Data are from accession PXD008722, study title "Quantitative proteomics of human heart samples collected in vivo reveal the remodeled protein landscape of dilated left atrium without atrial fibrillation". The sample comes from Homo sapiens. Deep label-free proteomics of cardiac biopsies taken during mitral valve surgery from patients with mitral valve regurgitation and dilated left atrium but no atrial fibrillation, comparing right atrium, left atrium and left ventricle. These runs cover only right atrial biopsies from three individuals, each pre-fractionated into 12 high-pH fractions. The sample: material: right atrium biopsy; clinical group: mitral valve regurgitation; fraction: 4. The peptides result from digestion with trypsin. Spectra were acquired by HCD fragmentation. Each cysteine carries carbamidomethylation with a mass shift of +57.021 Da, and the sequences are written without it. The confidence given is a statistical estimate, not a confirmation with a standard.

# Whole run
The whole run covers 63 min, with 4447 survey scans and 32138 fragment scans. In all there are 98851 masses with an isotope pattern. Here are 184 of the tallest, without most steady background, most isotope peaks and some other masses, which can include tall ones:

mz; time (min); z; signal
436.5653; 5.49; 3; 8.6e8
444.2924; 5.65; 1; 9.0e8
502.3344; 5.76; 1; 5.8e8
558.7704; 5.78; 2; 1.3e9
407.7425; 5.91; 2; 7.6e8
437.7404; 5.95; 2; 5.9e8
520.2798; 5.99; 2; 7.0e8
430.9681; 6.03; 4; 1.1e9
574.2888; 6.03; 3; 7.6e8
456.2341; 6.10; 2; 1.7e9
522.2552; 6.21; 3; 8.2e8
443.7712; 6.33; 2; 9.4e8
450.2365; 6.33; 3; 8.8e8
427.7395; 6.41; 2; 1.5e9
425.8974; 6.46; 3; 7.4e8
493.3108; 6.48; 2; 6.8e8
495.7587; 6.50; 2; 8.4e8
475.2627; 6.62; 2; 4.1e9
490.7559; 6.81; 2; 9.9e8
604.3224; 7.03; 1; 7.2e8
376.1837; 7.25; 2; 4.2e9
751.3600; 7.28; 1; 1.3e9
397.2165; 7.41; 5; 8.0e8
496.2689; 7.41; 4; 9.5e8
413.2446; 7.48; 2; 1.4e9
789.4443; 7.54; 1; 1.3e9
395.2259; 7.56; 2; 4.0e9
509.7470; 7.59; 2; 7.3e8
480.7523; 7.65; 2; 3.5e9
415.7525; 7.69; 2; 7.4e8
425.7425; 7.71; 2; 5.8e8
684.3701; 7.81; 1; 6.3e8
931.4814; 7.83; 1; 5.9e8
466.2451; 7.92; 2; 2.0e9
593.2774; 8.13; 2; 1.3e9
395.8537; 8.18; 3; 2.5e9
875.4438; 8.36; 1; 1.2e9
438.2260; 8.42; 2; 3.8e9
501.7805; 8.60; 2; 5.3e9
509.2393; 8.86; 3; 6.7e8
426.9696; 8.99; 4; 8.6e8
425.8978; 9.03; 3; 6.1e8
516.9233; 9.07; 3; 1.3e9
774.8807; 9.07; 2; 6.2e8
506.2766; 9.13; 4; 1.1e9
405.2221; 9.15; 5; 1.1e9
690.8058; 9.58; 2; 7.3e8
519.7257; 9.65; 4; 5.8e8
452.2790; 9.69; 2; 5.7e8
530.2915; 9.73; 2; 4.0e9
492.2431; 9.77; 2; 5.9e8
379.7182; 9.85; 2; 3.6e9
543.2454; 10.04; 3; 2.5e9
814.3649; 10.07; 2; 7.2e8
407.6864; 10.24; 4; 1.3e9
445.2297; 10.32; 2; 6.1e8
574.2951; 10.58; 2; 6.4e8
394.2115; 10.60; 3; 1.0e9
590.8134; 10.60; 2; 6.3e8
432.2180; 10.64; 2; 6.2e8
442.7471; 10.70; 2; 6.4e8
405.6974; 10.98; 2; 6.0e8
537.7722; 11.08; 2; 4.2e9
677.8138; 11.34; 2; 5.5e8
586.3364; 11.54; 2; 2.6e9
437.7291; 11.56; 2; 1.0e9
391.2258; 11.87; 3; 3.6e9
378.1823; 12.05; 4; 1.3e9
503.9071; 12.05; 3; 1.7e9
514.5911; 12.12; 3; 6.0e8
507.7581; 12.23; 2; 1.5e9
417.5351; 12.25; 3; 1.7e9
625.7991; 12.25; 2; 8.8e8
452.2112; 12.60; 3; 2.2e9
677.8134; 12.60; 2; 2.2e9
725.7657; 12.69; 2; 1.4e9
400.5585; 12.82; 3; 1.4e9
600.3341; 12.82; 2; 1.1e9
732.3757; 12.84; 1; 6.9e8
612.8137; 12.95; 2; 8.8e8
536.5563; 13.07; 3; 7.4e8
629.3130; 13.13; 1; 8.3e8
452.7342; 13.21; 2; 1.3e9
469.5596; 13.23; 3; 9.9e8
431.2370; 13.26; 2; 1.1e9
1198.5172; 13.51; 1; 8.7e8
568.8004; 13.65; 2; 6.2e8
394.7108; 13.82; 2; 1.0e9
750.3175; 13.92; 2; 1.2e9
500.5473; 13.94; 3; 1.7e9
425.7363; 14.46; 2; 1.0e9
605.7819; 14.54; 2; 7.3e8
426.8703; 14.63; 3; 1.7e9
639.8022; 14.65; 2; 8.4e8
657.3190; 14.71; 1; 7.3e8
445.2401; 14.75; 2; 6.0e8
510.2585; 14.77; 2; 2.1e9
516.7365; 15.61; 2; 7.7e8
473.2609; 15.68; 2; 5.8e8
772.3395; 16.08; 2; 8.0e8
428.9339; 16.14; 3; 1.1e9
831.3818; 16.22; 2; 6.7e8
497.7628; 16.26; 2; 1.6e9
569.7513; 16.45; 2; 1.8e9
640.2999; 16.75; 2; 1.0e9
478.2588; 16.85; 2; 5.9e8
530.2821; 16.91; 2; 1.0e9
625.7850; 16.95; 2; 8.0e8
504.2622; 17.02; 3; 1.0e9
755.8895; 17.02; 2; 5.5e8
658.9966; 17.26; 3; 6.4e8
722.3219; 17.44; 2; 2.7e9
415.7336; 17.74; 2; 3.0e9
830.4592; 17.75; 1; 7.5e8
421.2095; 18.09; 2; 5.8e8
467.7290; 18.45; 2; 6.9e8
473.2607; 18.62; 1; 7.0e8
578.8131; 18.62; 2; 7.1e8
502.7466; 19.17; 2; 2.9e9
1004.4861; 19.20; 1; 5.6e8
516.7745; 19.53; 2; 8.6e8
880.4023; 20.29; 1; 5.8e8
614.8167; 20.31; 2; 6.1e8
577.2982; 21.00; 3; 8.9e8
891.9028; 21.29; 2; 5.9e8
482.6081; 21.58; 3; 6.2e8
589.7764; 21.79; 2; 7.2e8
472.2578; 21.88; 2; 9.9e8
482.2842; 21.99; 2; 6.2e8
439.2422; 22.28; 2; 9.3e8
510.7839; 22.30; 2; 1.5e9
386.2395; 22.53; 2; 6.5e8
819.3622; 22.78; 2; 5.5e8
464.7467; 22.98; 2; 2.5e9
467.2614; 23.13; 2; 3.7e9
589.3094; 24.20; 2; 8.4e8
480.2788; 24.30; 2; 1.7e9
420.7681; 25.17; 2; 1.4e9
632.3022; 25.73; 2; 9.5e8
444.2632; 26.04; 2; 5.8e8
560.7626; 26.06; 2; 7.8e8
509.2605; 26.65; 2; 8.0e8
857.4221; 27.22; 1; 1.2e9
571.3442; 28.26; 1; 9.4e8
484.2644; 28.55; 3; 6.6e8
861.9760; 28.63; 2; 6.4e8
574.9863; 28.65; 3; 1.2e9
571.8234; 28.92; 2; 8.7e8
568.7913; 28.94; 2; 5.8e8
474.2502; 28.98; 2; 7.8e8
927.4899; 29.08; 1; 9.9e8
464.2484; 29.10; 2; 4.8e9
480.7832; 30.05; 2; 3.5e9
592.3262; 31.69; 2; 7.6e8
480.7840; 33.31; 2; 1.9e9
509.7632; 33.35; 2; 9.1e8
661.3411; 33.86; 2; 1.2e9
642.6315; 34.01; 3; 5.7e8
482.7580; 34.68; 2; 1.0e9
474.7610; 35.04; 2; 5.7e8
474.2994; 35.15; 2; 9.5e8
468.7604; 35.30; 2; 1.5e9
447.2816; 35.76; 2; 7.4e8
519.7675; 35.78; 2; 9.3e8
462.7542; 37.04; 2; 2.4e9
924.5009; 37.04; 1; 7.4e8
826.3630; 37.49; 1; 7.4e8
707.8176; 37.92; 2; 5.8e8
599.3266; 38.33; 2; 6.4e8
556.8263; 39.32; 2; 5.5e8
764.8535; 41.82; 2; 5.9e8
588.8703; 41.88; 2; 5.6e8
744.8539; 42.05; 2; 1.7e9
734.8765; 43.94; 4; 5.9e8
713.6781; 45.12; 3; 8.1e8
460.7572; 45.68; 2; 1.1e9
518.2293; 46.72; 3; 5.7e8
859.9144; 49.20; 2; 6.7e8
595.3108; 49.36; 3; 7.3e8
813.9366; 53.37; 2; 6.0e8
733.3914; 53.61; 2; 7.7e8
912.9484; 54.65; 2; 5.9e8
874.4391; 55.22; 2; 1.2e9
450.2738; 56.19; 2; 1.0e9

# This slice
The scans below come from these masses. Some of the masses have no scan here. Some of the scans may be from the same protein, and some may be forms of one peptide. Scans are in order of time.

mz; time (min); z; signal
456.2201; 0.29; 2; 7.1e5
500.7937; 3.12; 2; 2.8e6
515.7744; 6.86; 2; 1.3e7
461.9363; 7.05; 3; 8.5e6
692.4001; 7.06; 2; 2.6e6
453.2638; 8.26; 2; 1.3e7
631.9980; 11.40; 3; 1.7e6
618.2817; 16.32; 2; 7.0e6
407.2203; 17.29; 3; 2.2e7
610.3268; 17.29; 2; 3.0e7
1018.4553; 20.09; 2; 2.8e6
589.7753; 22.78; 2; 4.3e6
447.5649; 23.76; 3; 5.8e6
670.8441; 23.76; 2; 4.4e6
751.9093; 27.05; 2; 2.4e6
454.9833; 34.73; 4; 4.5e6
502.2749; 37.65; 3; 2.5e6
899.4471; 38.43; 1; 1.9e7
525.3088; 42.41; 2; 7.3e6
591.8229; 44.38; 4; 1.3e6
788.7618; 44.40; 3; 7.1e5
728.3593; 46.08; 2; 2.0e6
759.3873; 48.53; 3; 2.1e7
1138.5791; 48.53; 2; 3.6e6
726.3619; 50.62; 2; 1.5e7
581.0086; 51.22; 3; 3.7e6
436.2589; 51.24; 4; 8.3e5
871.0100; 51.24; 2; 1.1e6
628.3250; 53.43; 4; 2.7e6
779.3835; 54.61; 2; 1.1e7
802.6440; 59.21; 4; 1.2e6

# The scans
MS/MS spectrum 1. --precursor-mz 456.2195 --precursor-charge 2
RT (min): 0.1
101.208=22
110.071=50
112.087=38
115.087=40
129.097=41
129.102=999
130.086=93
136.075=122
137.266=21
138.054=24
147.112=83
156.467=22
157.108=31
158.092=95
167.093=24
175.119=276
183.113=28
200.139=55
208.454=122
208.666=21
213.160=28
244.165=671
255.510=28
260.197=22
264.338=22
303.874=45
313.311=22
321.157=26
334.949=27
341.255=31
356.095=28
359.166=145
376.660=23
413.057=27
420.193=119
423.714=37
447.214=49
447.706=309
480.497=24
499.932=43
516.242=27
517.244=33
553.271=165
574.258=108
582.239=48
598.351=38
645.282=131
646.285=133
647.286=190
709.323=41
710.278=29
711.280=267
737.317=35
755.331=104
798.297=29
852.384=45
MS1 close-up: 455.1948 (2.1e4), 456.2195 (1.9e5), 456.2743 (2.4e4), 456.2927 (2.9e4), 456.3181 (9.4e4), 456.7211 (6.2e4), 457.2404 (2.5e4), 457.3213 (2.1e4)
Sequence: RSDAGSYR
Assignment confidence: 0.95
Other possibilities: none
From: RelA-associated inhibitor (PPP1R13L, Q8WUF5)
Matched peaks: 112.087: imm(R-NH3); 136.075: imm(Y); 157.108: y1-H2O; 158.092: y1-NH3; 175.119: y1; 321.157: y2-NH3; 359.166: b3; 447.214: p-H2O(2+); 447.706: p-NH3(2+); 553.271: y5; 574.258: b6; 709.323: a7; 737.317: b7; 755.331: y7

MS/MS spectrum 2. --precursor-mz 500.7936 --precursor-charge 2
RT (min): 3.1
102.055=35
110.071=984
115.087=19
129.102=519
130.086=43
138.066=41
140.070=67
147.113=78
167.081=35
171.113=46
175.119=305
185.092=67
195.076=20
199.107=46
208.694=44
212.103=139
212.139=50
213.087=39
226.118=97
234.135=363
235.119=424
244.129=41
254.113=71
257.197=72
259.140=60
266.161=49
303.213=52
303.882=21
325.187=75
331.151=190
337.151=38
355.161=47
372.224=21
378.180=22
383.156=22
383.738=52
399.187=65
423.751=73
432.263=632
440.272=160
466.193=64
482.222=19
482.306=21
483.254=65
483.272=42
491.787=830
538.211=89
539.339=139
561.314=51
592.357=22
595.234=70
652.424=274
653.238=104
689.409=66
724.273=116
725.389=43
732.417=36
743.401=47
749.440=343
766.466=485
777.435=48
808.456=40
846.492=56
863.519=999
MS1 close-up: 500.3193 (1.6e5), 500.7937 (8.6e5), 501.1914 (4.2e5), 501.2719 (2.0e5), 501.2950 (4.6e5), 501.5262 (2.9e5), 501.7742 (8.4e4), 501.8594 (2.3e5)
Sequence: HPNLVHKR
Assignment confidence: 0.99
Other possibilities: none
From: Glycogen debranching enzyme (AGL, P35573)
Matched peaks: 110.071: imm(H); 175.119: y1; 212.103: int(PN); 235.119: b2; 266.161: int(HK); 303.213: y2; 325.187: int(PNL); 331.151: b3-H2O; 383.738: y6(2+); 423.751: y7-NH3(2+); 432.263: y7(2+); 440.272: y3; 491.787: p-H2O(2+); 539.339: y4; 561.314: b5; 652.424: y5; 689.409: int(PNLVHK); 749.440: y6-NH3; 766.466: y6; 808.456: b7-H2O; 846.492: y7-NH3; 863.519: y7

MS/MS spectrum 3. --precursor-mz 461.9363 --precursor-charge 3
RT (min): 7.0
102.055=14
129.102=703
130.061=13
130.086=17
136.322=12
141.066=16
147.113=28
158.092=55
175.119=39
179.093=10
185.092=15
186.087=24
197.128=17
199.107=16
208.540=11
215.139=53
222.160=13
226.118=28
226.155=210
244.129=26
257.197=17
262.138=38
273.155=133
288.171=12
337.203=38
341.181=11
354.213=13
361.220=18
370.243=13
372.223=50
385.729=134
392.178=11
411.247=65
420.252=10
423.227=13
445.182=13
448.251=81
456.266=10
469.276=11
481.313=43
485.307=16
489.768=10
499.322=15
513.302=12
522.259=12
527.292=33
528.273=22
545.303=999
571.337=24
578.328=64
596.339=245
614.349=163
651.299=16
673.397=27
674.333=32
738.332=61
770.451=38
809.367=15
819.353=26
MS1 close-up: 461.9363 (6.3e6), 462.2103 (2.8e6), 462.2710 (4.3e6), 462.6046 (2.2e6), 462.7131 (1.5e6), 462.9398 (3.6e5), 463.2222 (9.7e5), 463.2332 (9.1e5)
Sequence: ELKKDPKPSVSR
Assignment confidence: 0.99
Other possibilities: none
From: Microtubule-associated protein 1S (MAP1S, Q66K74)
Matched peaks: 102.055: a1; 158.092: y1-NH3; 175.119: y1; 185.092: int(PS); 215.139: a2; 226.155: int(PK); 244.129: int(KD); 257.197: int(KK); 273.155: y5(2+); 337.203: y6(2+); 341.181: int(KDP); 361.220: y3; 372.223: int(KKD); 385.729: y7(2+); 411.247: b7-H2O(2+); 420.252: b7(2+); 448.251: y4; 469.276: int(KKDP); 481.313: b4-H2O; 485.307: int(LKKD); 499.322: b4; 527.292: y5-H2O; 528.273: y5-NH3; 545.303: y5; 571.337: y10(2+); 596.339: b5-H2O; 614.349: b5; 673.397: y6; 770.451: y7
Further peaks fit a co-eluting peptide: NASEM[+15.9949]IDK/2 at m/z 462.21, with 147.113: y1; 186.087: b2; 262.138: y2; 522.259: y4; 651.299: y5; 738.332: y6; 809.367: y7

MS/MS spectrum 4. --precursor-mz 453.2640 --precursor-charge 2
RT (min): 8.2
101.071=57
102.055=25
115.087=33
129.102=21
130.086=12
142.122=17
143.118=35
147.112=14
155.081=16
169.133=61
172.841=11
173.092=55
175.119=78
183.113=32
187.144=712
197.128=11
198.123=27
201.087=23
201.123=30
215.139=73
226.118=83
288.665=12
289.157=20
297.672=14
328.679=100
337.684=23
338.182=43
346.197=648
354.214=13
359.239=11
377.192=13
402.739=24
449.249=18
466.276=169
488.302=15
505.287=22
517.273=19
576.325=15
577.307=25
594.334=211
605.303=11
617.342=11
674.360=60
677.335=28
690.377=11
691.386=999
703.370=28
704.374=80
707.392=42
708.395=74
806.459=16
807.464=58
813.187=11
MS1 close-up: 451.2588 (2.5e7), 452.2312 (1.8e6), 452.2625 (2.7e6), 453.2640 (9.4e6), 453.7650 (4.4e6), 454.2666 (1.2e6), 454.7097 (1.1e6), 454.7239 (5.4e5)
Sequence: TLPQKYR
Assignment confidence: 0.99
Other possibilities: none
From: Alpha-ketoglutarate dehydrogenase component 4 (KGD4, P82909)
Matched peaks: 101.071: imm(Q); 175.119: y1; 187.144: a2; 197.128: b2-H2O; 198.123: int(PQ-CO); 215.139: b2; 226.118: int(PQ); 289.157: y4-NH3(2+); 297.672: y4(2+); 337.684: y5-NH3(2+); 338.182: y2; 346.197: y5(2+); 354.214: int(PQK); 402.739: y6(2+); 449.249: y3-NH3; 466.276: y3; 517.273: int(PQKY); 576.325: y4-H2O; 577.307: y4-NH3; 594.334: y4; 674.360: y5-NH3; 691.386: y5

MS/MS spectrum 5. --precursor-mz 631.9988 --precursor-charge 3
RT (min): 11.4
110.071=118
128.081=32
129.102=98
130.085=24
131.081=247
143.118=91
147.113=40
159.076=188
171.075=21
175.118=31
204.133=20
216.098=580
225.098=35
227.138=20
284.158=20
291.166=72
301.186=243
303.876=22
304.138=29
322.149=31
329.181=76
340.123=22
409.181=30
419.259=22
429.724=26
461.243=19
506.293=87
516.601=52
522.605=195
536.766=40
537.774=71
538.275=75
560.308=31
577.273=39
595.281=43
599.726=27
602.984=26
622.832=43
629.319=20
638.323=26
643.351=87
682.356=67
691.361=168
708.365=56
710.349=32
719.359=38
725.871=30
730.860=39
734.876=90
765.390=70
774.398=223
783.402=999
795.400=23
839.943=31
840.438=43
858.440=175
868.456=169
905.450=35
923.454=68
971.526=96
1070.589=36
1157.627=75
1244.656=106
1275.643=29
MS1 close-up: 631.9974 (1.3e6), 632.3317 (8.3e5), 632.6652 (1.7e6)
Sequence: SAGLPSHSSVISQHSKGSK
Assignment confidence: 0.99
Other possibilities: none
From: Alpha-ketoglutarate dehydrogenase component 4 (KGD4, P82909)
Matched peaks: 110.071: imm(H); 129.102: y1-H2O; 130.085: y1-NH3; 131.081: a2; 147.113: y1; 159.076: b2; 216.098: b3; 225.098: int(SH); 291.166: y3; 301.186: a4; 304.138: int(PSH-H2O); 322.149: int(PSH); 329.181: b4; 409.181: int(PSHS); 419.259: y4; 429.724: y8(2+); 506.293: y5; 595.281: int(PSHSSV); 602.984: y18(3+); 622.832: y12(2+); 643.351: y6; 682.356: y13-H2O(2+); 691.361: y13(2+); 725.871: y14-H2O(2+); 734.876: y14(2+); 774.398: y15-H2O(2+); 783.402: y15(2+); 839.943: y16(2+); 840.438: y8-H2O; 858.440: y8; 868.456: y17(2+); 905.450: b10-H2O; 923.454: b10; 971.526: y9; 1070.589: y10; 1157.627: y11; 1244.656: y12

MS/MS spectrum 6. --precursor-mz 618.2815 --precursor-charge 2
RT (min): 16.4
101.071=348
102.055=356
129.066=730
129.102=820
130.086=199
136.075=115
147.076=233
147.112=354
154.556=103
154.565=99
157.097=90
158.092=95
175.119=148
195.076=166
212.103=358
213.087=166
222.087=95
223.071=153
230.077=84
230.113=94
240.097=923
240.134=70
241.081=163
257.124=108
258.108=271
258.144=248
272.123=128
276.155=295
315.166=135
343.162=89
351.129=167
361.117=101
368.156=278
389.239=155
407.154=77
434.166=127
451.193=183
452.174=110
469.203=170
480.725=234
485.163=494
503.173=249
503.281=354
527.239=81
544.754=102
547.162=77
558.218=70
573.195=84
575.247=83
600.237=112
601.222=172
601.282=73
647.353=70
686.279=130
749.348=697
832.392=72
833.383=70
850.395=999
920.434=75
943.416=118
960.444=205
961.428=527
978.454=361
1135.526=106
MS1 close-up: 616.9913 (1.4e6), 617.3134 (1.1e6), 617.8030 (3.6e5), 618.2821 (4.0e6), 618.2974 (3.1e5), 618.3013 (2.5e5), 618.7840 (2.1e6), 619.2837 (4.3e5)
Sequence: EQQTMDNLEK
Assignment confidence: 0.99
Other possibilities: none
From: Tripartite motif-containing protein 55 (TRIM55, Q9BYV6)
Matched peaks: 101.071: imm(Q); 102.055: a1; 129.102: y1-H2O; 130.086: y1-NH3; 147.112: y1; 230.077: int(DN); 230.113: a2; 240.097: b2-H2O; 241.081: b2-NH3; 257.124: int(QQ); 258.108: b2; 258.144: y2-H2O; 276.155: y2; 343.162: int(DNL); 361.117: int(MDN); 368.156: b3-H2O; 389.239: y3; 469.203: b4-H2O; 480.725: y8-H2O(2+); 503.281: y4; 544.754: y9-H2O(2+); 601.222: b5-NH3; 601.282: y5-NH3; 749.348: y6; 832.392: y7-H2O; 850.395: y7; 960.444: y8-H2O; 961.428: y8-NH3; 978.454: y8

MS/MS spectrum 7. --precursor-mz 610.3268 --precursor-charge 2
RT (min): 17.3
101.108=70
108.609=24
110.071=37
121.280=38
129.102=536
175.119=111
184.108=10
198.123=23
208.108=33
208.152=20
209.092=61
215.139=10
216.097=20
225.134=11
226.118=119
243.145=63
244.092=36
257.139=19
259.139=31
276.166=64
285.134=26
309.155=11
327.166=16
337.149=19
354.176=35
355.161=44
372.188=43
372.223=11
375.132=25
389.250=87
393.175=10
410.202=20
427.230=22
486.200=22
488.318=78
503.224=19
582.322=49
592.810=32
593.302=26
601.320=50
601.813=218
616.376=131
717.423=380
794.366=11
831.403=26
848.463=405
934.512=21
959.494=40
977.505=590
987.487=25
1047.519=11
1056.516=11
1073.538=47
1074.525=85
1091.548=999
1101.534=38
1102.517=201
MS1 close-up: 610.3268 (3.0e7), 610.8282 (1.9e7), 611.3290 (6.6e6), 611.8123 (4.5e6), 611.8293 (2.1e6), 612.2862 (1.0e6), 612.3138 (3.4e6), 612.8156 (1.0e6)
Sequence: KNEMTQVITR
Assignment confidence: 0.99
Other possibilities: none
From: Tripartite motif-containing protein 55 (TRIM55, Q9BYV6)
Matched peaks: 101.108: a1; 175.119: y1; 215.139: int(IT); 216.097: int(NE-CO); 225.134: b2-H2O; 226.118: b2-NH3; 243.145: b2; 244.092: int(NE); 259.139: y2-NH3; 276.166: y2; 354.176: b3-H2O; 355.161: b3-NH3; 372.188: b3; 372.223: y3-NH3; 375.132: int(NEM); 389.250: y3; 486.200: b4-NH3; 488.318: y4; 503.224: b4; 601.320: p-H2O(2+); 601.813: p-NH3(2+); 616.376: y5; 717.423: y6; 831.403: b7; 848.463: y7; 959.494: y8-H2O; 977.505: y8; 1073.538: y9-H2O; 1074.525: y9-NH3; 1091.548: y9

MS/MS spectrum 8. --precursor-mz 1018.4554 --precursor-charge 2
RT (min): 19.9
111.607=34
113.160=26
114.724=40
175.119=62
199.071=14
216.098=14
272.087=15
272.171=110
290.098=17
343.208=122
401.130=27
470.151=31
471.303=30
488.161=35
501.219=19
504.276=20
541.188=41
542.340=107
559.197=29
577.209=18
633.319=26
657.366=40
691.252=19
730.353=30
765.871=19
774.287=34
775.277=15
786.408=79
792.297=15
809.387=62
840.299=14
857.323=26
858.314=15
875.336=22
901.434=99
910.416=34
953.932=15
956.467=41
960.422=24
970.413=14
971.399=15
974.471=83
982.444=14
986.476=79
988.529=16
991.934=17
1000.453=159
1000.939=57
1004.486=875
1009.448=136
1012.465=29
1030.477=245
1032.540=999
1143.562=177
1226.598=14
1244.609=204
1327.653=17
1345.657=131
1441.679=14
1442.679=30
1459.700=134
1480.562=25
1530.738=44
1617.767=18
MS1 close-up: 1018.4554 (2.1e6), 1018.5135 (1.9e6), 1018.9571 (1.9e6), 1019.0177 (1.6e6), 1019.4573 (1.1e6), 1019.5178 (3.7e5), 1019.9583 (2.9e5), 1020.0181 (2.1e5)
Sequence: ESSDSANTTIEDEDAKAPR
Assignment confidence: 0.99
Other possibilities: none
From: Calcium/calmodulin-dependent protein kinase type II subunit beta (CAMK2B, Q13554)
Matched peaks: 175.119: y1; 199.071: b2-H2O; 216.098: int(NT); 272.087: int(SSD-H2O); 272.171: y2; 290.098: int(SSD); 343.208: y3; 401.130: b4-H2O; 471.303: y4; 488.161: b5-H2O; 542.340: y5; 559.197: b6-H2O; 577.209: b6; 657.366: y6; 691.252: b7; 730.353: y13(2+); 765.871: y14(2+); 774.287: b8-H2O; 775.277: b8-NH3; 786.408: y7; 792.297: b8; 809.387: y15(2+); 875.336: b9-H2O; 901.434: y8; 910.416: y17(2+); 953.932: y18(2+); 1009.448: p-H2O(2+); 1012.465: y9-H2O; 1030.477: y9; 1143.562: y10; 1226.598: y11-H2O; 1244.609: y11; 1327.653: y12-H2O; 1345.657: y12; 1441.679: y13-H2O; 1442.679: y13-NH3; 1459.700: y13; 1530.738: y14; 1617.767: y15

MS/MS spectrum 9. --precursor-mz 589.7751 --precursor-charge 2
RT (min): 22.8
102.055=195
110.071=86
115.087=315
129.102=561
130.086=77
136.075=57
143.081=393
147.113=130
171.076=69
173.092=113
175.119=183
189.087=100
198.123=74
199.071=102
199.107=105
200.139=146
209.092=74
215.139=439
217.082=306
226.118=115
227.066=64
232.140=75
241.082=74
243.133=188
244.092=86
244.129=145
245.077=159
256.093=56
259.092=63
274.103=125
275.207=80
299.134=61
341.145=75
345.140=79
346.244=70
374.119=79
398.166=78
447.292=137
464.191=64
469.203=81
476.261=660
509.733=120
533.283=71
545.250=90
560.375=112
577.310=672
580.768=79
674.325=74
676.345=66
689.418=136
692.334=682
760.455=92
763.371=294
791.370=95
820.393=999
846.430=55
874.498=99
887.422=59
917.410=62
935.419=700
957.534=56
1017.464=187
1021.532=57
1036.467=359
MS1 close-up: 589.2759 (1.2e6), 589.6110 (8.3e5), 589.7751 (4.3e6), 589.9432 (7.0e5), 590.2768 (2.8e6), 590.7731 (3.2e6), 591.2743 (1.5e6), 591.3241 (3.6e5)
Sequence: AATDGADTPFGR
Assignment confidence: 0.99
Other possibilities: none
From: RelA-associated inhibitor (PPP1R13L, Q8WUF5)
Matched peaks: 115.087: a2; 143.081: b2; 173.092: int(AT); 175.119: y1; 189.087: int(TD-CO); 199.071: int(TD-H2O); 199.107: int(TP); 217.082: int(TD); 226.118: b3-H2O; 232.140: y2; 244.092: int(DGA); 244.129: b3; 256.093: int(TDG-H2O); 274.103: int(TDG); 341.145: b4-H2O; 345.140: int(ATDG); 398.166: b5-H2O; 469.203: b6-H2O; 476.261: y4; 509.733: y10-H2O(2+); 545.250: y11-H2O(2+); 577.310: y5; 580.768: p-H2O(2+); 674.325: y6-H2O; 692.334: y6; 763.371: y7; 820.393: y8; 917.410: y9-H2O; 935.419: y9; 1036.467: y10

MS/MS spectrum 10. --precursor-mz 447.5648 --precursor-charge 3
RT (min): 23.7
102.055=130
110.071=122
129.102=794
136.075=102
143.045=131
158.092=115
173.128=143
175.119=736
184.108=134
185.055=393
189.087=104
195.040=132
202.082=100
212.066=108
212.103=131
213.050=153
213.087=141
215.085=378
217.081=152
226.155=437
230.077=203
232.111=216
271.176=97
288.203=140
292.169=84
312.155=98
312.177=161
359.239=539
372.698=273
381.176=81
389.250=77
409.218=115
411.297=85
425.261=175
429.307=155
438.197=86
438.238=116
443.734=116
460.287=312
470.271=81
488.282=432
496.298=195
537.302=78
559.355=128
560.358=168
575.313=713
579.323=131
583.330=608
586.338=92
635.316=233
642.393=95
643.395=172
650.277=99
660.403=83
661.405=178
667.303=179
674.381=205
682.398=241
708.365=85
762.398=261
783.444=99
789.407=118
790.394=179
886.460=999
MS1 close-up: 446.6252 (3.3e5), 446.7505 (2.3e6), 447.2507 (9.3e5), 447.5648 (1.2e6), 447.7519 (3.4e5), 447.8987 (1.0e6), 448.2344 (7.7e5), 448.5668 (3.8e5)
Sequence: DNPKPN[+0.9840]VSEALR
Assignment confidence: 0.99
Other possibilities: none
From: Alpha-ketoglutarate dehydrogenase component 4 (KGD4, P82909)
Matched peaks: 102.055: imm(E); 158.092: y1-NH3; 175.119: y1; 202.082: a2; 212.066: b2-H2O; 213.050: b2-NH3; 230.077: b2; 271.176: y2-NH3; 288.203: y2; 312.155: int(PN[+0.9840]V); 359.239: y3; 409.218: y11(3+); 438.197: b4-NH3; 443.734: y8(2+); 470.271: y4-H2O; 488.282: y4; 537.302: int(PKPN[+0.9840]V); 575.313: y5; 650.277: b6-NH3; 667.303: b6; 674.381: y6; 789.407: y7; 886.460: y8

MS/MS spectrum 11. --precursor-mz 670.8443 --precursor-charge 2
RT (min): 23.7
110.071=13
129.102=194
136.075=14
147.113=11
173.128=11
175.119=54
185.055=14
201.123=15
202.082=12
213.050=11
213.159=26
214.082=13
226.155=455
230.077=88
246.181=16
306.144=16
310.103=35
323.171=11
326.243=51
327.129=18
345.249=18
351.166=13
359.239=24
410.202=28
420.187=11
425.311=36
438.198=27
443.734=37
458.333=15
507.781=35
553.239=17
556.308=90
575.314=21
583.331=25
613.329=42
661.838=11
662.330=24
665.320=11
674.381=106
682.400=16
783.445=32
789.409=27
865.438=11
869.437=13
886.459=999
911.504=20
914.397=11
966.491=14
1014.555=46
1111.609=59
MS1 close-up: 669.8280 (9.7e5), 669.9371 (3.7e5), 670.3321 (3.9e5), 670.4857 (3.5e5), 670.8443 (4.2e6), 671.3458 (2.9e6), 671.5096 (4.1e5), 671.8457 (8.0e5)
The same neutral mass as scan 10, at another charge and at about the same time. The peaks in common include scan 10's b2, y1, y3, y5, y6, y7, y8 and y8(2+).
Sequence: DNPKPN[+0.9840]VSEALR
Assignment confidence: 0.99
Other possibilities: none
From: Alpha-ketoglutarate dehydrogenase component 4 (KGD4, P82909)
Matched peaks: 175.119: y1; 202.082: a2; 213.050: b2-NH3; 226.155: int(PK); 230.077: b2; 310.103: b3-NH3; 327.129: b3; 359.239: y3; 438.198: b4-NH3; 443.734: y8(2+); 507.781: y9(2+); 556.308: y10(2+); 575.314: y5; 613.329: y11(2+); 661.838: p-H2O(2+); 662.330: p-NH3(2+); 674.381: y6; 789.409: y7; 869.437: y8-NH3; 886.459: y8; 1014.555: y9; 1111.609: y10

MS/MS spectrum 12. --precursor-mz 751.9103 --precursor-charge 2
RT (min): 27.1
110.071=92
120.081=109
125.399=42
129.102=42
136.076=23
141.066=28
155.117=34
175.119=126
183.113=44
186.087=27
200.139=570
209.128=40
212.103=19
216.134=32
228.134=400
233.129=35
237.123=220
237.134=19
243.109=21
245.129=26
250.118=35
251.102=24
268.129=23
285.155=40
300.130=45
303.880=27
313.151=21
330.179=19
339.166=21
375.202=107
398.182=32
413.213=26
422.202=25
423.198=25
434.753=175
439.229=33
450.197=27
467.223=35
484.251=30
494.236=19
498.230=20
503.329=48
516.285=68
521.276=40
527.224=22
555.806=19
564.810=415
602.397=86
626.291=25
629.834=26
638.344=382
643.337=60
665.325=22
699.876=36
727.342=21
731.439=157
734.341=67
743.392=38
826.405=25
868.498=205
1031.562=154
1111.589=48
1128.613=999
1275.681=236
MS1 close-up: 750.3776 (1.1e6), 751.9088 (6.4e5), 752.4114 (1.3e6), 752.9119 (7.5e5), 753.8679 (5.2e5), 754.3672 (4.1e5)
Sequence: NIFPYHEVTVKR
Assignment confidence: 0.99
Other possibilities: none
From: Glycogen debranching enzyme (AGL, P35573)
Matched peaks: 110.071: imm(H); 120.081: imm(F); 136.076: imm(Y); 175.119: y1; 200.139: a2; 228.134: b2; 245.129: int(FP); 375.202: b3; 398.182: int(PYH); 434.753: y7(2+); 467.223: int(HEVT); 503.329: y4; 516.285: y8(2+); 521.276: int(IFPY); 527.224: int(PYHE); 555.806: y9-H2O(2+); 564.810: y9(2+); 602.397: y5; 626.291: int(PYHEV); 629.834: y10-NH3(2+); 638.344: y10(2+); 727.342: int(PYHEVT); 731.439: y6; 743.392: p-NH3(2+); 868.498: y7; 1031.562: y8; 1111.589: y9-NH3; 1128.613: y9; 1275.681: y10

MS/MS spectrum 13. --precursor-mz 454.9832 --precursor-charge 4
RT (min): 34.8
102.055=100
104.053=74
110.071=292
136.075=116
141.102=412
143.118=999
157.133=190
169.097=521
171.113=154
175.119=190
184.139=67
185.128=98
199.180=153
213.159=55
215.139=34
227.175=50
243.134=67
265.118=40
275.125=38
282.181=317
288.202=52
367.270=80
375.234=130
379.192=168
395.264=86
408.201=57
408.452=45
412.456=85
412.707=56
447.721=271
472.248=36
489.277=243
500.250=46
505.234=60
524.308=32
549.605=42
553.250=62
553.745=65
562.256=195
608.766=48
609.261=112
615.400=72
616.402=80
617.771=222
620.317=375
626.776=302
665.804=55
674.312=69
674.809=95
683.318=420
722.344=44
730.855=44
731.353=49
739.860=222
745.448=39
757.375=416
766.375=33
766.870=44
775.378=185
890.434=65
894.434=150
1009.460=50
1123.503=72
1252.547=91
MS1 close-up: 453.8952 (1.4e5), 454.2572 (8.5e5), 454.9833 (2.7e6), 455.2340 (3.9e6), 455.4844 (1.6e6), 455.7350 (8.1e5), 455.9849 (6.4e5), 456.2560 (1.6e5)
Sequence: GIPALIENDHHMNSIR
Assignment confidence: 0.99
Other possibilities: none
From: Glycogen debranching enzyme (AGL, P35573)
Matched peaks: 102.055: imm(E); 104.053: imm(M); 110.071: imm(H); 141.102: int(PA-CO); 143.118: a2; 157.133: int(AL-CO); 169.097: int(PA); 171.113: b2; 175.119: y1; 185.128: int(AL); 199.180: int(LI-CO); 215.139: int(IE-CO); 227.175: int(LI); 243.134: int(IE); 275.125: int(HH); 282.181: int(IPA); 288.202: y2; 375.234: y3; 379.192: y6(2+); 395.264: int(IPAL); 412.456: y14(4+); 412.707: y14(4+) isotope; 447.721: y7(2+); 472.248: y4-NH3; 489.277: y4; 505.234: y8(2+); 524.308: int(PALIE); 549.605: y14(3+); 553.250: y9-H2O(2+); 553.745: y9-NH3(2+); 562.256: y9(2+); 617.771: y10-H2O(2+); 620.317: y5; 626.776: y10(2+); 674.312: y11-H2O(2+); 674.809: y11-NH3(2+); 683.318: y11(2+); 730.855: y12-H2O(2+); 731.353: y12-NH3(2+); 739.860: y12(2+); 757.375: y6; 766.375: y13-H2O(2+); 766.870: y13-NH3(2+); 775.378: y13(2+); 894.434: y7; 1009.460: y8; 1123.503: y9; 1252.547: y10

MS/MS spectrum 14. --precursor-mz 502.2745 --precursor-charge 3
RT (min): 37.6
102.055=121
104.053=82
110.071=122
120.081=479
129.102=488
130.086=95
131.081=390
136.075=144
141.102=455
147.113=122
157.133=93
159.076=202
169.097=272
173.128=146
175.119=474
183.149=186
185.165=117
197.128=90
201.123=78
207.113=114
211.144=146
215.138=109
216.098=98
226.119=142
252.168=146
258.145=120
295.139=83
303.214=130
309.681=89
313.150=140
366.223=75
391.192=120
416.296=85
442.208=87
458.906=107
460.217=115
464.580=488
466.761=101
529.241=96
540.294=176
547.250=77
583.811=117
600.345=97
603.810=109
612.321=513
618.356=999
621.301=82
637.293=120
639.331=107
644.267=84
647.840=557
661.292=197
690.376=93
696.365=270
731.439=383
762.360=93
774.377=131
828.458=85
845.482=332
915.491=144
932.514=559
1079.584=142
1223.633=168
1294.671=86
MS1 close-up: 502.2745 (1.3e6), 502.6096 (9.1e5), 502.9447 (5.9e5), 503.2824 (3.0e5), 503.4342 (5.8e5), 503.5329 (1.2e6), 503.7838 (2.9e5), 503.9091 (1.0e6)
Sequence: IPAGSFSNLDSLKR
Assignment confidence: 0.99
Other possibilities: none
From: Probable oxidoreductase PXDNL (PXDNL, A1KZ92)
Matched peaks: 120.081: imm(F); 141.102: int(PA-CO); 169.097: int(PA); 173.128: int(SL-CO); 175.119: y1; 183.149: a2; 201.123: int(SL); 211.144: b2; 216.098: int(AGS); 226.119: int(PAG); 252.168: y4(2+); 303.214: y2; 309.681: y5(2+); 313.150: int(PAGS); 366.223: y6(2+); 416.296: y3; 460.217: int(PAGSF); 464.580: y13(3+); 466.761: y8(2+); 540.294: y9(2+); 547.250: int(PAGSFS); 583.811: y10(2+); 600.345: y5-H2O; 603.810: y11-NH3(2+); 612.321: y11(2+); 618.356: y5; 639.331: y12-NH3(2+); 647.840: y12(2+); 696.365: y13(2+); 731.439: y6; 774.377: b8; 828.458: y7-NH3; 845.482: y7; 915.491: y8-NH3; 932.514: y8; 1079.584: y9; 1223.633: y11; 1294.671: y12

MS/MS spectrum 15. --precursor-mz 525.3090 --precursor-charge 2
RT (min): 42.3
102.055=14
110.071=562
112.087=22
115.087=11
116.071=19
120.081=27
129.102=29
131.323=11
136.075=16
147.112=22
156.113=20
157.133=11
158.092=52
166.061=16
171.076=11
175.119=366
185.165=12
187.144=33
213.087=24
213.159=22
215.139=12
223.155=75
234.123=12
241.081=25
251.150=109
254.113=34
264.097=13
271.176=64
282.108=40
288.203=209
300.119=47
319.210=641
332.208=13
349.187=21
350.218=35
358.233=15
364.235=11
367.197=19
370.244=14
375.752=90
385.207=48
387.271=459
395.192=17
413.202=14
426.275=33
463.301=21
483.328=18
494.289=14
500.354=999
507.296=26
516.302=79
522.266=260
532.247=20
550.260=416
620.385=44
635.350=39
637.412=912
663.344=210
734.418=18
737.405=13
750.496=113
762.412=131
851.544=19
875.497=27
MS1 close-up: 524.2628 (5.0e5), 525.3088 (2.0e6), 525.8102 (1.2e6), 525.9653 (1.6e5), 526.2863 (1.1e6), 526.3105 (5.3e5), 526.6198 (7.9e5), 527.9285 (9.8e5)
Sequence: no reliable match

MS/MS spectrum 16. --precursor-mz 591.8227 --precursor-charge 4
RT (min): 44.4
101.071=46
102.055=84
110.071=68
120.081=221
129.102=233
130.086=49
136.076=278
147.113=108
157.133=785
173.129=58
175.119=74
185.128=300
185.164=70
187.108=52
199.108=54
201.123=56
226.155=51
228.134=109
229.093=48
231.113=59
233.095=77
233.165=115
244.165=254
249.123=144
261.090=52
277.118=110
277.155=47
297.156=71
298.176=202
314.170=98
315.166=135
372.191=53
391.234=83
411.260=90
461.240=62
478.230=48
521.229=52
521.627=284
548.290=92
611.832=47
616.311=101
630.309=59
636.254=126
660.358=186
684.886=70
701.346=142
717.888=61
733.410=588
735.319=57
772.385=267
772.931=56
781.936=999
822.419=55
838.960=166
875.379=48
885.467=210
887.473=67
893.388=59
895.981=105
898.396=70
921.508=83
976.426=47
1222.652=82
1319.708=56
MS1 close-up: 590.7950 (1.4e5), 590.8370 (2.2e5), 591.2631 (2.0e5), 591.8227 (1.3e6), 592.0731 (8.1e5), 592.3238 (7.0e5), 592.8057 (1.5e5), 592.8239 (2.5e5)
Sequence: AIEFLNNPPEEAPRKPGIFPK
Assignment confidence: 0.99
Other possibilities: none
From: La-related protein 7 (LARP7, Q4G0J3)
Matched peaks: 102.055: imm(E); 120.081: imm(F); 129.102: y1-H2O; 130.086: y1-NH3; 147.113: y1; 157.133: a2; 185.128: b2; 226.155: y2-H2O; 228.134: int(LN); 229.093: int(NN); 244.165: y2; 249.123: int(EF-CO); 277.118: int(EF); 314.170: b3; 391.234: y3; 461.240: b4; 521.627: y14(3+); 684.886: y12(2+); 733.410: y13(2+); 772.931: y14-H2O(2+); 781.936: y14(2+); 838.960: y15(2+); 887.473: y16-NH3(2+); 895.981: y16(2+)

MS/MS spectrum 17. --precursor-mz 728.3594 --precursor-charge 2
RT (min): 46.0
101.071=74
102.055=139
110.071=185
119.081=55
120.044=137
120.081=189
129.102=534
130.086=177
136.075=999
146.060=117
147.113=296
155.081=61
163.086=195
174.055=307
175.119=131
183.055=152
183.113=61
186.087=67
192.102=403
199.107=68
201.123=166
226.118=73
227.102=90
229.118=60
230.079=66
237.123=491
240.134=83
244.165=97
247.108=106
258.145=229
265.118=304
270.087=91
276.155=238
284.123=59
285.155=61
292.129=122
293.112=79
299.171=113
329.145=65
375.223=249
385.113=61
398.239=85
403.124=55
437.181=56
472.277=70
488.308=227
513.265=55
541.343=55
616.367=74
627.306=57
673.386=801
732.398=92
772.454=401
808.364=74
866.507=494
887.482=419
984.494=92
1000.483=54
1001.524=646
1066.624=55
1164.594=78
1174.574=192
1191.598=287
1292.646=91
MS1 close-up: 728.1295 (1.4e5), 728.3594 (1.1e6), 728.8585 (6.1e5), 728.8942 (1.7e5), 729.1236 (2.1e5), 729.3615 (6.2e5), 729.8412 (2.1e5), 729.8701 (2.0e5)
Sequence: YTW[+3.9949]NDVGQLVEK
Assignment confidence: 0.90
Other possibilities: none
From: Glycogen debranching enzyme (AGL, P35573)
Matched peaks: 101.071: imm(Q); 102.055: imm(E); 129.102: y1-H2O; 130.086: y1-NH3; 136.075: imm(Y); 147.113: y1; 186.087: int(GQ); 201.123: int(VE-CO); 229.118: int(VE); 237.123: a2; 247.108: b2-H2O; 258.145: y2-H2O; 265.118: b2; 276.155: y2; 285.155: int(VGQ); 292.129: int(TW[+3.9949]); 299.171: int(GQL); 329.145: int(NDV); 375.223: y3; 398.239: int(VGQL); 437.181: b3-H2O; 488.308: y4; 616.367: y5; 673.386: y6; 772.454: y7; 887.482: y8; 984.494: y9-NH3; 1001.524: y9; 1174.574: y10-NH3; 1191.598: y10; 1292.646: y11

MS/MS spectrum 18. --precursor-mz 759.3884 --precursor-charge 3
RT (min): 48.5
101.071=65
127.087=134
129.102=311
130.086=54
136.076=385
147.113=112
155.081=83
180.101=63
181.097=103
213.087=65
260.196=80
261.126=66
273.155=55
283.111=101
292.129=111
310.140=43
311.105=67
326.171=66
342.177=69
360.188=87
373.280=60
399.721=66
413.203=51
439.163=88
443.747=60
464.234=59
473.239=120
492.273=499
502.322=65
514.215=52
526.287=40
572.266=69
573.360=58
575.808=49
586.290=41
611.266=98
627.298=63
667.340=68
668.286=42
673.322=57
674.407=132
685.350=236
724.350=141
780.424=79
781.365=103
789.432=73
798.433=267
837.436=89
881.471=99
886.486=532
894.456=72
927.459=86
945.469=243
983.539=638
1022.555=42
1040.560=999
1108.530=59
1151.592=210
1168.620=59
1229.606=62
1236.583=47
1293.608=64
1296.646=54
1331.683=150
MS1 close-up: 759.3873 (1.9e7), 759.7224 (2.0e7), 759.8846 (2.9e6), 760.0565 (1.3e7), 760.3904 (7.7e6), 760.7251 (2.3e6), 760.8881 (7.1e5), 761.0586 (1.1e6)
Sequence: GSKSPDLLM[+15.9949]YQGPPDTAEIIK
Assignment confidence: 0.99
Other possibilities: none
From: Alpha-ketoglutarate dehydrogenase component 4 (KGD4, P82909)
Matched peaks: 101.071: imm(Q); 127.087: int(GP-CO); 129.102: y1-H2O; 130.086: y1-NH3; 136.076: imm(Y); 147.113: y1; 155.081: int(GP); 213.087: int(PD); 260.196: y2; 261.126: int(LM[+15.9949]); 273.155: b3; 283.111: int(M[+15.9949]Y-CO); 292.129: int(YQ); 310.140: int(PPD); 311.105: int(M[+15.9949]Y); 326.171: int(PDL); 342.177: b4-H2O; 360.188: b4; 373.280: y3; 399.721: b8(2+); 413.203: int(SPDL); 439.163: int(M[+15.9949]YQ); 443.747: y8(2+); 464.234: b9-H2O(2+); 473.239: b9(2+); 492.273: y9(2+); 502.322: y4; 514.215: int(PDTAE); 572.266: b6; 573.360: y5; 575.808: y11-H2O(2+); 586.290: int(PDLLM[+15.9949]); 611.266: int(PPDTAE); 627.298: int(PDTAEI); 667.340: b7-H2O; 674.407: y6; 685.350: b7; 780.424: b8-H2O; 789.432: y7; 798.433: b8; 881.471: b9-CH4SO; 886.486: y8; 927.459: b9-H2O; 945.469: b9; 983.539: y9; 1022.555: y10-H2O; 1040.560: y10; 1108.530: b10; 1151.592: y11-NH3; 1168.620: y11; 1229.606: b12-CH4SO; 1236.583: b11; 1293.608: b12; 1331.683: y12

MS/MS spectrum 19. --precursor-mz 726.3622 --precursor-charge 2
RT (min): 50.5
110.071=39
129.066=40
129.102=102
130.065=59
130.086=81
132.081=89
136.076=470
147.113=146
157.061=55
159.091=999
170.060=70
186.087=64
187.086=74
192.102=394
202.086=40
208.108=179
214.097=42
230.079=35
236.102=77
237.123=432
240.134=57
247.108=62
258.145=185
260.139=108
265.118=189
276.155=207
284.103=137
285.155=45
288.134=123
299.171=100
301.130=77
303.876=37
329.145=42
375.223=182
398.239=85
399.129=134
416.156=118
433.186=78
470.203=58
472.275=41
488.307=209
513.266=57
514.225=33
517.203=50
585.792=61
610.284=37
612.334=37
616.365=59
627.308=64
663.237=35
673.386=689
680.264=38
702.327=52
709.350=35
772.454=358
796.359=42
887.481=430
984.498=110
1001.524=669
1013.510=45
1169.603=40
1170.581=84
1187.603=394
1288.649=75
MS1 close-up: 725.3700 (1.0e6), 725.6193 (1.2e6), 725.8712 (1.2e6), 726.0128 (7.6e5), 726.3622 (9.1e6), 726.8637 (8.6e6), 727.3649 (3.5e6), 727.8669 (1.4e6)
Relative to scan 17, the neutral mass is about 3.99 Da lighter. Shared peaks include scan 17's y2, y3, y4, y5, y6, y7, y8 and y9. Moved by the same mass: that scan's y10 to 1187.603, y11 to 1288.649.
Sequence: YTWNDVGQLVEK
Assignment confidence: 0.99
Other possibilities: none
From: Glycogen debranching enzyme (AGL, P35573)
Matched peaks: 129.102: y1-H2O; 130.086: y1-NH3; 136.076: imm(Y); 147.113: y1; 159.091: imm(W); 186.087: int(GQ); 230.079: int(ND); 237.123: a2; 247.108: b2-H2O; 258.145: y2-H2O; 260.139: int(TW-CO); 265.118: b2; 276.155: y2; 285.155: int(VGQ); 288.134: int(TW); 299.171: int(GQL); 301.130: int(WN); 329.145: int(NDV); 375.223: y3; 398.239: int(VGQL); 416.156: int(WND); 433.186: b3-H2O; 488.307: y4; 517.203: int(TWND); 585.792: y10-NH3(2+); 616.365: y5; 663.237: b5-NH3; 673.386: y6; 680.264: b5; 772.454: y7; 887.481: y8; 984.498: y9-NH3; 1001.524: y9; 1169.603: y10-H2O; 1170.581: y10-NH3; 1187.603: y10; 1288.649: y11

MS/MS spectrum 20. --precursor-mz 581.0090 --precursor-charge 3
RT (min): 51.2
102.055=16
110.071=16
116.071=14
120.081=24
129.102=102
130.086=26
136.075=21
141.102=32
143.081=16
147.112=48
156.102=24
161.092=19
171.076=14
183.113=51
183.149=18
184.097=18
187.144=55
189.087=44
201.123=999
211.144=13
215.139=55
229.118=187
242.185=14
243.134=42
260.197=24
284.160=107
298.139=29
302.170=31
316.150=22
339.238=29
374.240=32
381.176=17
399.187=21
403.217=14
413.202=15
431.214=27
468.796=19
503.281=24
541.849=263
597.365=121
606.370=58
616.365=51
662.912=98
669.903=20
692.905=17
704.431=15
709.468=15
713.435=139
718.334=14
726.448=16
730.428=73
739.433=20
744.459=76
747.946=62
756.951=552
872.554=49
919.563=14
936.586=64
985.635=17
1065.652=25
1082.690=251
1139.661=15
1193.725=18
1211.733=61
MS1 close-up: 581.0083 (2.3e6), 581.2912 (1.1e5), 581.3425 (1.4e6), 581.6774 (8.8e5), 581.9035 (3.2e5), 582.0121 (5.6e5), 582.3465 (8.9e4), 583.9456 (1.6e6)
Sequence: DLSTIEPLKKLENLK
Assignment confidence: 0.99
Other possibilities: none
From: Acidic leucine-rich nuclear phosphoprotein 32 family member A (ANP32A, P39687)
Matched peaks: 102.055: imm(E); 129.102: y1-H2O; 130.086: y1-NH3; 147.112: y1; 161.092: int(ST-CO); 171.076: int(ST-H2O); 183.149: int(PL-CO); 187.144: int(TI-CO); 189.087: int(ST); 201.123: a2; 211.144: int(PL); 215.139: int(TI); 229.118: b2; 242.185: y2-H2O; 243.134: int(IE); 260.197: y2; 284.160: int(LST-H2O); 298.139: b3-H2O; 302.170: int(LST); 316.150: b3; 339.238: int(PLK); 374.240: y3; 399.187: b4-H2O; 431.214: int(STIE); 503.281: y4; 541.849: y9(2+); 597.365: y10-H2O(2+); 606.370: y10(2+); 616.365: y5; 662.912: y11(2+); 704.431: y12-H2O(2+); 713.435: y12(2+); 726.448: y6-H2O; 744.459: y6; 747.946: y13-H2O(2+); 756.951: y13(2+); 872.554: y7; 985.635: y8; 1082.690: y9; 1193.725: y10-H2O; 1211.733: y10

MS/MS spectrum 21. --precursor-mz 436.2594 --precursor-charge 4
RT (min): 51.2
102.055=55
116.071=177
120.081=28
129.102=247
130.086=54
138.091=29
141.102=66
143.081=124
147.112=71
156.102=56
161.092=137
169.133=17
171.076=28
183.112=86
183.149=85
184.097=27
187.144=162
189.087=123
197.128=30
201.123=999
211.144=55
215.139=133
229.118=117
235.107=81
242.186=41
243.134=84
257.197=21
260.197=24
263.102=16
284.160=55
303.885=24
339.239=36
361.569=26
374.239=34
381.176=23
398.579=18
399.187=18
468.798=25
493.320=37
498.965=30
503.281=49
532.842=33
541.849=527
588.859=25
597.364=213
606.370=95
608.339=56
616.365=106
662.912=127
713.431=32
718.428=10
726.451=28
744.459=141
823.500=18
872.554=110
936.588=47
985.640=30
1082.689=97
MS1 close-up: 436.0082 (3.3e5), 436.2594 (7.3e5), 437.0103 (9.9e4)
Sequence: DLSTIEPLKKLENLK isolated at M+1
Assignment confidence: 0.99
Other possibilities: none
From: Acidic leucine-rich nuclear phosphoprotein 32 family member A (ANP32A, P39687)
Matched peaks: 102.055: imm(E); 129.102: y1-H2O; 130.086: y1-NH3; 147.112: y1; 161.092: int(ST-CO); 171.076: int(ST-H2O); 183.149: int(PL-CO); 187.144: int(TI-CO); 189.087: int(ST); 197.128: int(TI-H2O); 201.123: a2; 211.144: int(PL); 215.139: int(TI); 229.118: b2; 242.186: y2-H2O; 243.134: int(IE); 257.197: int(KK); 260.197: y2; 339.239: int(PLK); 361.569: y9(3+); 374.239: y3; 399.187: b4-H2O; 493.320: y8(2+); 503.281: y4; 532.842: y9-H2O(2+); 541.849: y9(2+); 597.364: y10-H2O(2+); 606.370: y10(2+); 616.365: y5; 662.912: y11(2+); 713.431: y12(2+); 726.451: y6-H2O; 744.459: y6; 872.554: y7; 985.640: y8; 1082.689: y9

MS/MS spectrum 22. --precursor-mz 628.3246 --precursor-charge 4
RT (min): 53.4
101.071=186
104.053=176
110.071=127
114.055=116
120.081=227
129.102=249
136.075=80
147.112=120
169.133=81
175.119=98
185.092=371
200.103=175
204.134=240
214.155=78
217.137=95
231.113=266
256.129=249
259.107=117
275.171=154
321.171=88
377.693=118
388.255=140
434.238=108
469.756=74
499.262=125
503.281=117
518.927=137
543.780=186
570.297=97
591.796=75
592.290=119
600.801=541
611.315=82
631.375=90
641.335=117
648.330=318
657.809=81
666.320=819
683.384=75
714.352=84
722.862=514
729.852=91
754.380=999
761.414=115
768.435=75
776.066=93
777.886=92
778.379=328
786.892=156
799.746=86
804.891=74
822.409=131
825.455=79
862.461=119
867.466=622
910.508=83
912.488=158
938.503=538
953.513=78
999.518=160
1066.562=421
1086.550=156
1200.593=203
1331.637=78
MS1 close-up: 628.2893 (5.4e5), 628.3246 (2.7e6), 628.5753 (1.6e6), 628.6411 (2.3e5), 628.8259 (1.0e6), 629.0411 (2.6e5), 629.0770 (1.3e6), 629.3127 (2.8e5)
Sequence: [+42.0106]-AAAVRQDLAQLMNSSGSHKDLAGK
Assignment confidence: 0.99
Other possibilities: none
From: COP9 signalosome complex subunit 4 (COPS4, Q9BT78)
Matched peaks: 101.071: imm(Q); 104.053: imm(M); 110.071: imm(H); 114.055: b1; 129.102: y1-H2O; 147.112: y1; 185.092: b2; 200.103: int(AQ); 204.134: y2; 256.129: b3; 275.171: y3; 377.693: b7(2+); 388.255: y4; 434.238: b8(2+); 469.756: b9(2+); 499.262: int(VRQD); 503.281: y5; 543.780: y11(2+); 591.796: y12-H2O(2+); 592.290: y12-NH3(2+); 600.801: y12(2+); 631.375: y6; 657.809: y13-NH3(2+); 666.320: y13(2+); 714.352: y14-NH3(2+); 722.862: y14(2+); 754.380: b7; 768.435: y7; 776.066: y22(3+); 777.886: y15-H2O(2+); 778.379: y15-NH3(2+); 786.892: y15(2+); 799.746: y23(3+); 822.409: y16(2+); 867.466: b8; 910.508: a9; 912.488: y9; 938.503: b9; 999.518: y10; 1066.562: b10; 1086.550: y11; 1200.593: y12; 1331.637: y13

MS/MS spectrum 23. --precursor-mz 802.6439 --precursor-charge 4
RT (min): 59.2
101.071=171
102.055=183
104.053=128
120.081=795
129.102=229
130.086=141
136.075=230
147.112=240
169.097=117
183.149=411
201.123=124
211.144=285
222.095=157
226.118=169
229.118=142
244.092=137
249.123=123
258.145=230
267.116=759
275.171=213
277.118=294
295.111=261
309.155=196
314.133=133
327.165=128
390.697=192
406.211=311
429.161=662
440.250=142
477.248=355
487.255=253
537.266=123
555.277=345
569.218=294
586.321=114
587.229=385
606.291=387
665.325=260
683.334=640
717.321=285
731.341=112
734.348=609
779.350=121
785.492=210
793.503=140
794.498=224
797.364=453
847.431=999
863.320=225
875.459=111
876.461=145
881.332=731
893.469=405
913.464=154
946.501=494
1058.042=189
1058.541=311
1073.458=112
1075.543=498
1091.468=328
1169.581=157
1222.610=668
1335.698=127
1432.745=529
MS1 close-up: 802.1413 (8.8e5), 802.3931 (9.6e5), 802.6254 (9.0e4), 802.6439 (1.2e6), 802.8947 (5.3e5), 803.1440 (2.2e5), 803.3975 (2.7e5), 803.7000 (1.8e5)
Sequence: MYPTDDSAPLPAGTLDQPLFEVIQEAMQK isolated at M+2
Assignment confidence: 0.99
Other possibilities: none
From: Glycogen debranching enzyme (AGL, P35573)
Matched peaks: 101.071: imm(Q); 102.055: imm(E); 104.053: imm(M); 120.081: imm(F); 129.102: y1-H2O; 130.086: y1-NH3; 136.075: imm(Y); 147.112: y1; 169.097: int(AP); 183.149: int(PL-CO); 201.123: int(LD-CO); 211.144: int(PL); 226.118: int(QP); 229.118: int(LD); 244.092: int(DQ); 249.123: int(FE-CO); 258.145: y2-NH3; 267.116: a2; 275.171: y2; 277.118: int(FE); 295.111: b2; 314.133: int(PTD); 327.165: int(PAGT); 406.211: y3; 429.161: int(PTDD); 440.250: int(PAGTL); 477.248: y4; 487.255: int(PLFE); 555.277: int(PAGTLD); 586.321: int(PLFEV); 587.229: int(PTDDSA); 606.291: y5; 717.321: y6-NH3; 734.348: y6; 847.431: y7; 863.320: b8-H2O; 881.332: b8; 946.501: y8; 1058.042: y19(2+); 1058.541: y19(2+) isotope; 1073.458: b10-H2O; 1075.543: y9; 1091.468: b10; 1222.610: y10; 1335.698: y11; 1432.745: y12

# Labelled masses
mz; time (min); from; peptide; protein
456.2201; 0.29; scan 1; RSDAGSYR; PPP1R13L
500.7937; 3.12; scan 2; HPNLVHKR; AGL
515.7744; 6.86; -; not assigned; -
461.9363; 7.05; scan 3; ELKKDPKPSVSR; MAP1S
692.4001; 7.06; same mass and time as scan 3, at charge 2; ELKKDPKPSVSR; MAP1S
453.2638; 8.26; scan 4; TLPQKYR; KGD4
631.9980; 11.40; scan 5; SAGLPSHSSVISQHSKGSK; KGD4
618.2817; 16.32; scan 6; EQQTMDNLEK; TRIM55
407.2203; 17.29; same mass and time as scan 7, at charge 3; KNEMTQVITR; TRIM55
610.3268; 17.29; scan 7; KNEMTQVITR; TRIM55
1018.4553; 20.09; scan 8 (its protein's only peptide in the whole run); ESSDSANTTIEDEDAKAPR; CAMK2B (rests on one peptide)
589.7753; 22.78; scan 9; AATDGADTPFGR; PPP1R13L
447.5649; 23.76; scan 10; DNPKPN[+0.9840]VSEALR; KGD4
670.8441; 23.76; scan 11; DNPKPN[+0.9840]VSEALR; KGD4
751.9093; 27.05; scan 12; NIFPYHEVTVKR; AGL
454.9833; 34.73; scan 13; GIPALIENDHHMNSIR; AGL
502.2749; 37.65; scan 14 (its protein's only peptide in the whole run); IPAGSFSNLDSLKR; PXDNL (rests on one peptide)
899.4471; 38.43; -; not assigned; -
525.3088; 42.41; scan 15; not assigned; -
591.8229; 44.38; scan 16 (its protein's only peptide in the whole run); AIEFLNNPPEEAPRKPGIFPK; LARP7 (rests on one peptide)
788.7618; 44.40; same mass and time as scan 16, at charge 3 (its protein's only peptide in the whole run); AIEFLNNPPEEAPRKPGIFPK; LARP7 (rests on one peptide)
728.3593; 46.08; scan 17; YTW[+3.9949]NDVGQLVEK; AGL
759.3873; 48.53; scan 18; GSKSPDLLM[+15.9949]YQGPPDTAEIIK; KGD4
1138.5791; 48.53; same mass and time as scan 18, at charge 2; GSKSPDLLM[+15.9949]YQGPPDTAEIIK; KGD4
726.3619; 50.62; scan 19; YTWNDVGQLVEK; AGL
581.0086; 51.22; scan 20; DLSTIEPLKKLENLK; ANP32A
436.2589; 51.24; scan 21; DLSTIEPLKKLENLK isolated at M+1; ANP32A
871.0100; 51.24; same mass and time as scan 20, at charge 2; DLSTIEPLKKLENLK; ANP32A
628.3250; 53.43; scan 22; [+42.0106]-AAAVRQDLAQLMNSSGSHKDLAGK; COPS4
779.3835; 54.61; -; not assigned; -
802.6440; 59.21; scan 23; MYPTDDSAPLPAGTLDQPLFEVIQEAMQK isolated at M+2; AGL

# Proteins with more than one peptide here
- Scans 1 and 9: 2 peptides of RelA-associated inhibitor (PPP1R13L, Q8WUF5). These scans cover residues 88-99 and 323-330 of its 828 residues.
- Scans 2, 12, 13, 17, 19 and 23: 5 peptides of Glycogen debranching enzyme (AGL, P35573). These scans cover residues 192-203, 270-285, 1182-1210, 1304-1315 and 1352-1359 of its 1532 residues.
- Scans 4, 5, 10, 11 and 18: 4 peptides of Alpha-ketoglutarate dehydrogenase component 4 (KGD4, P82909). These scans cover residues 30-85 of its 103 residues.
- Scans 6 and 7: 2 peptides of Tripartite motif-containing protein 55 (TRIM55, Q9BYV6). These scans cover residues 13-22 and 226-235 of its 548 residues.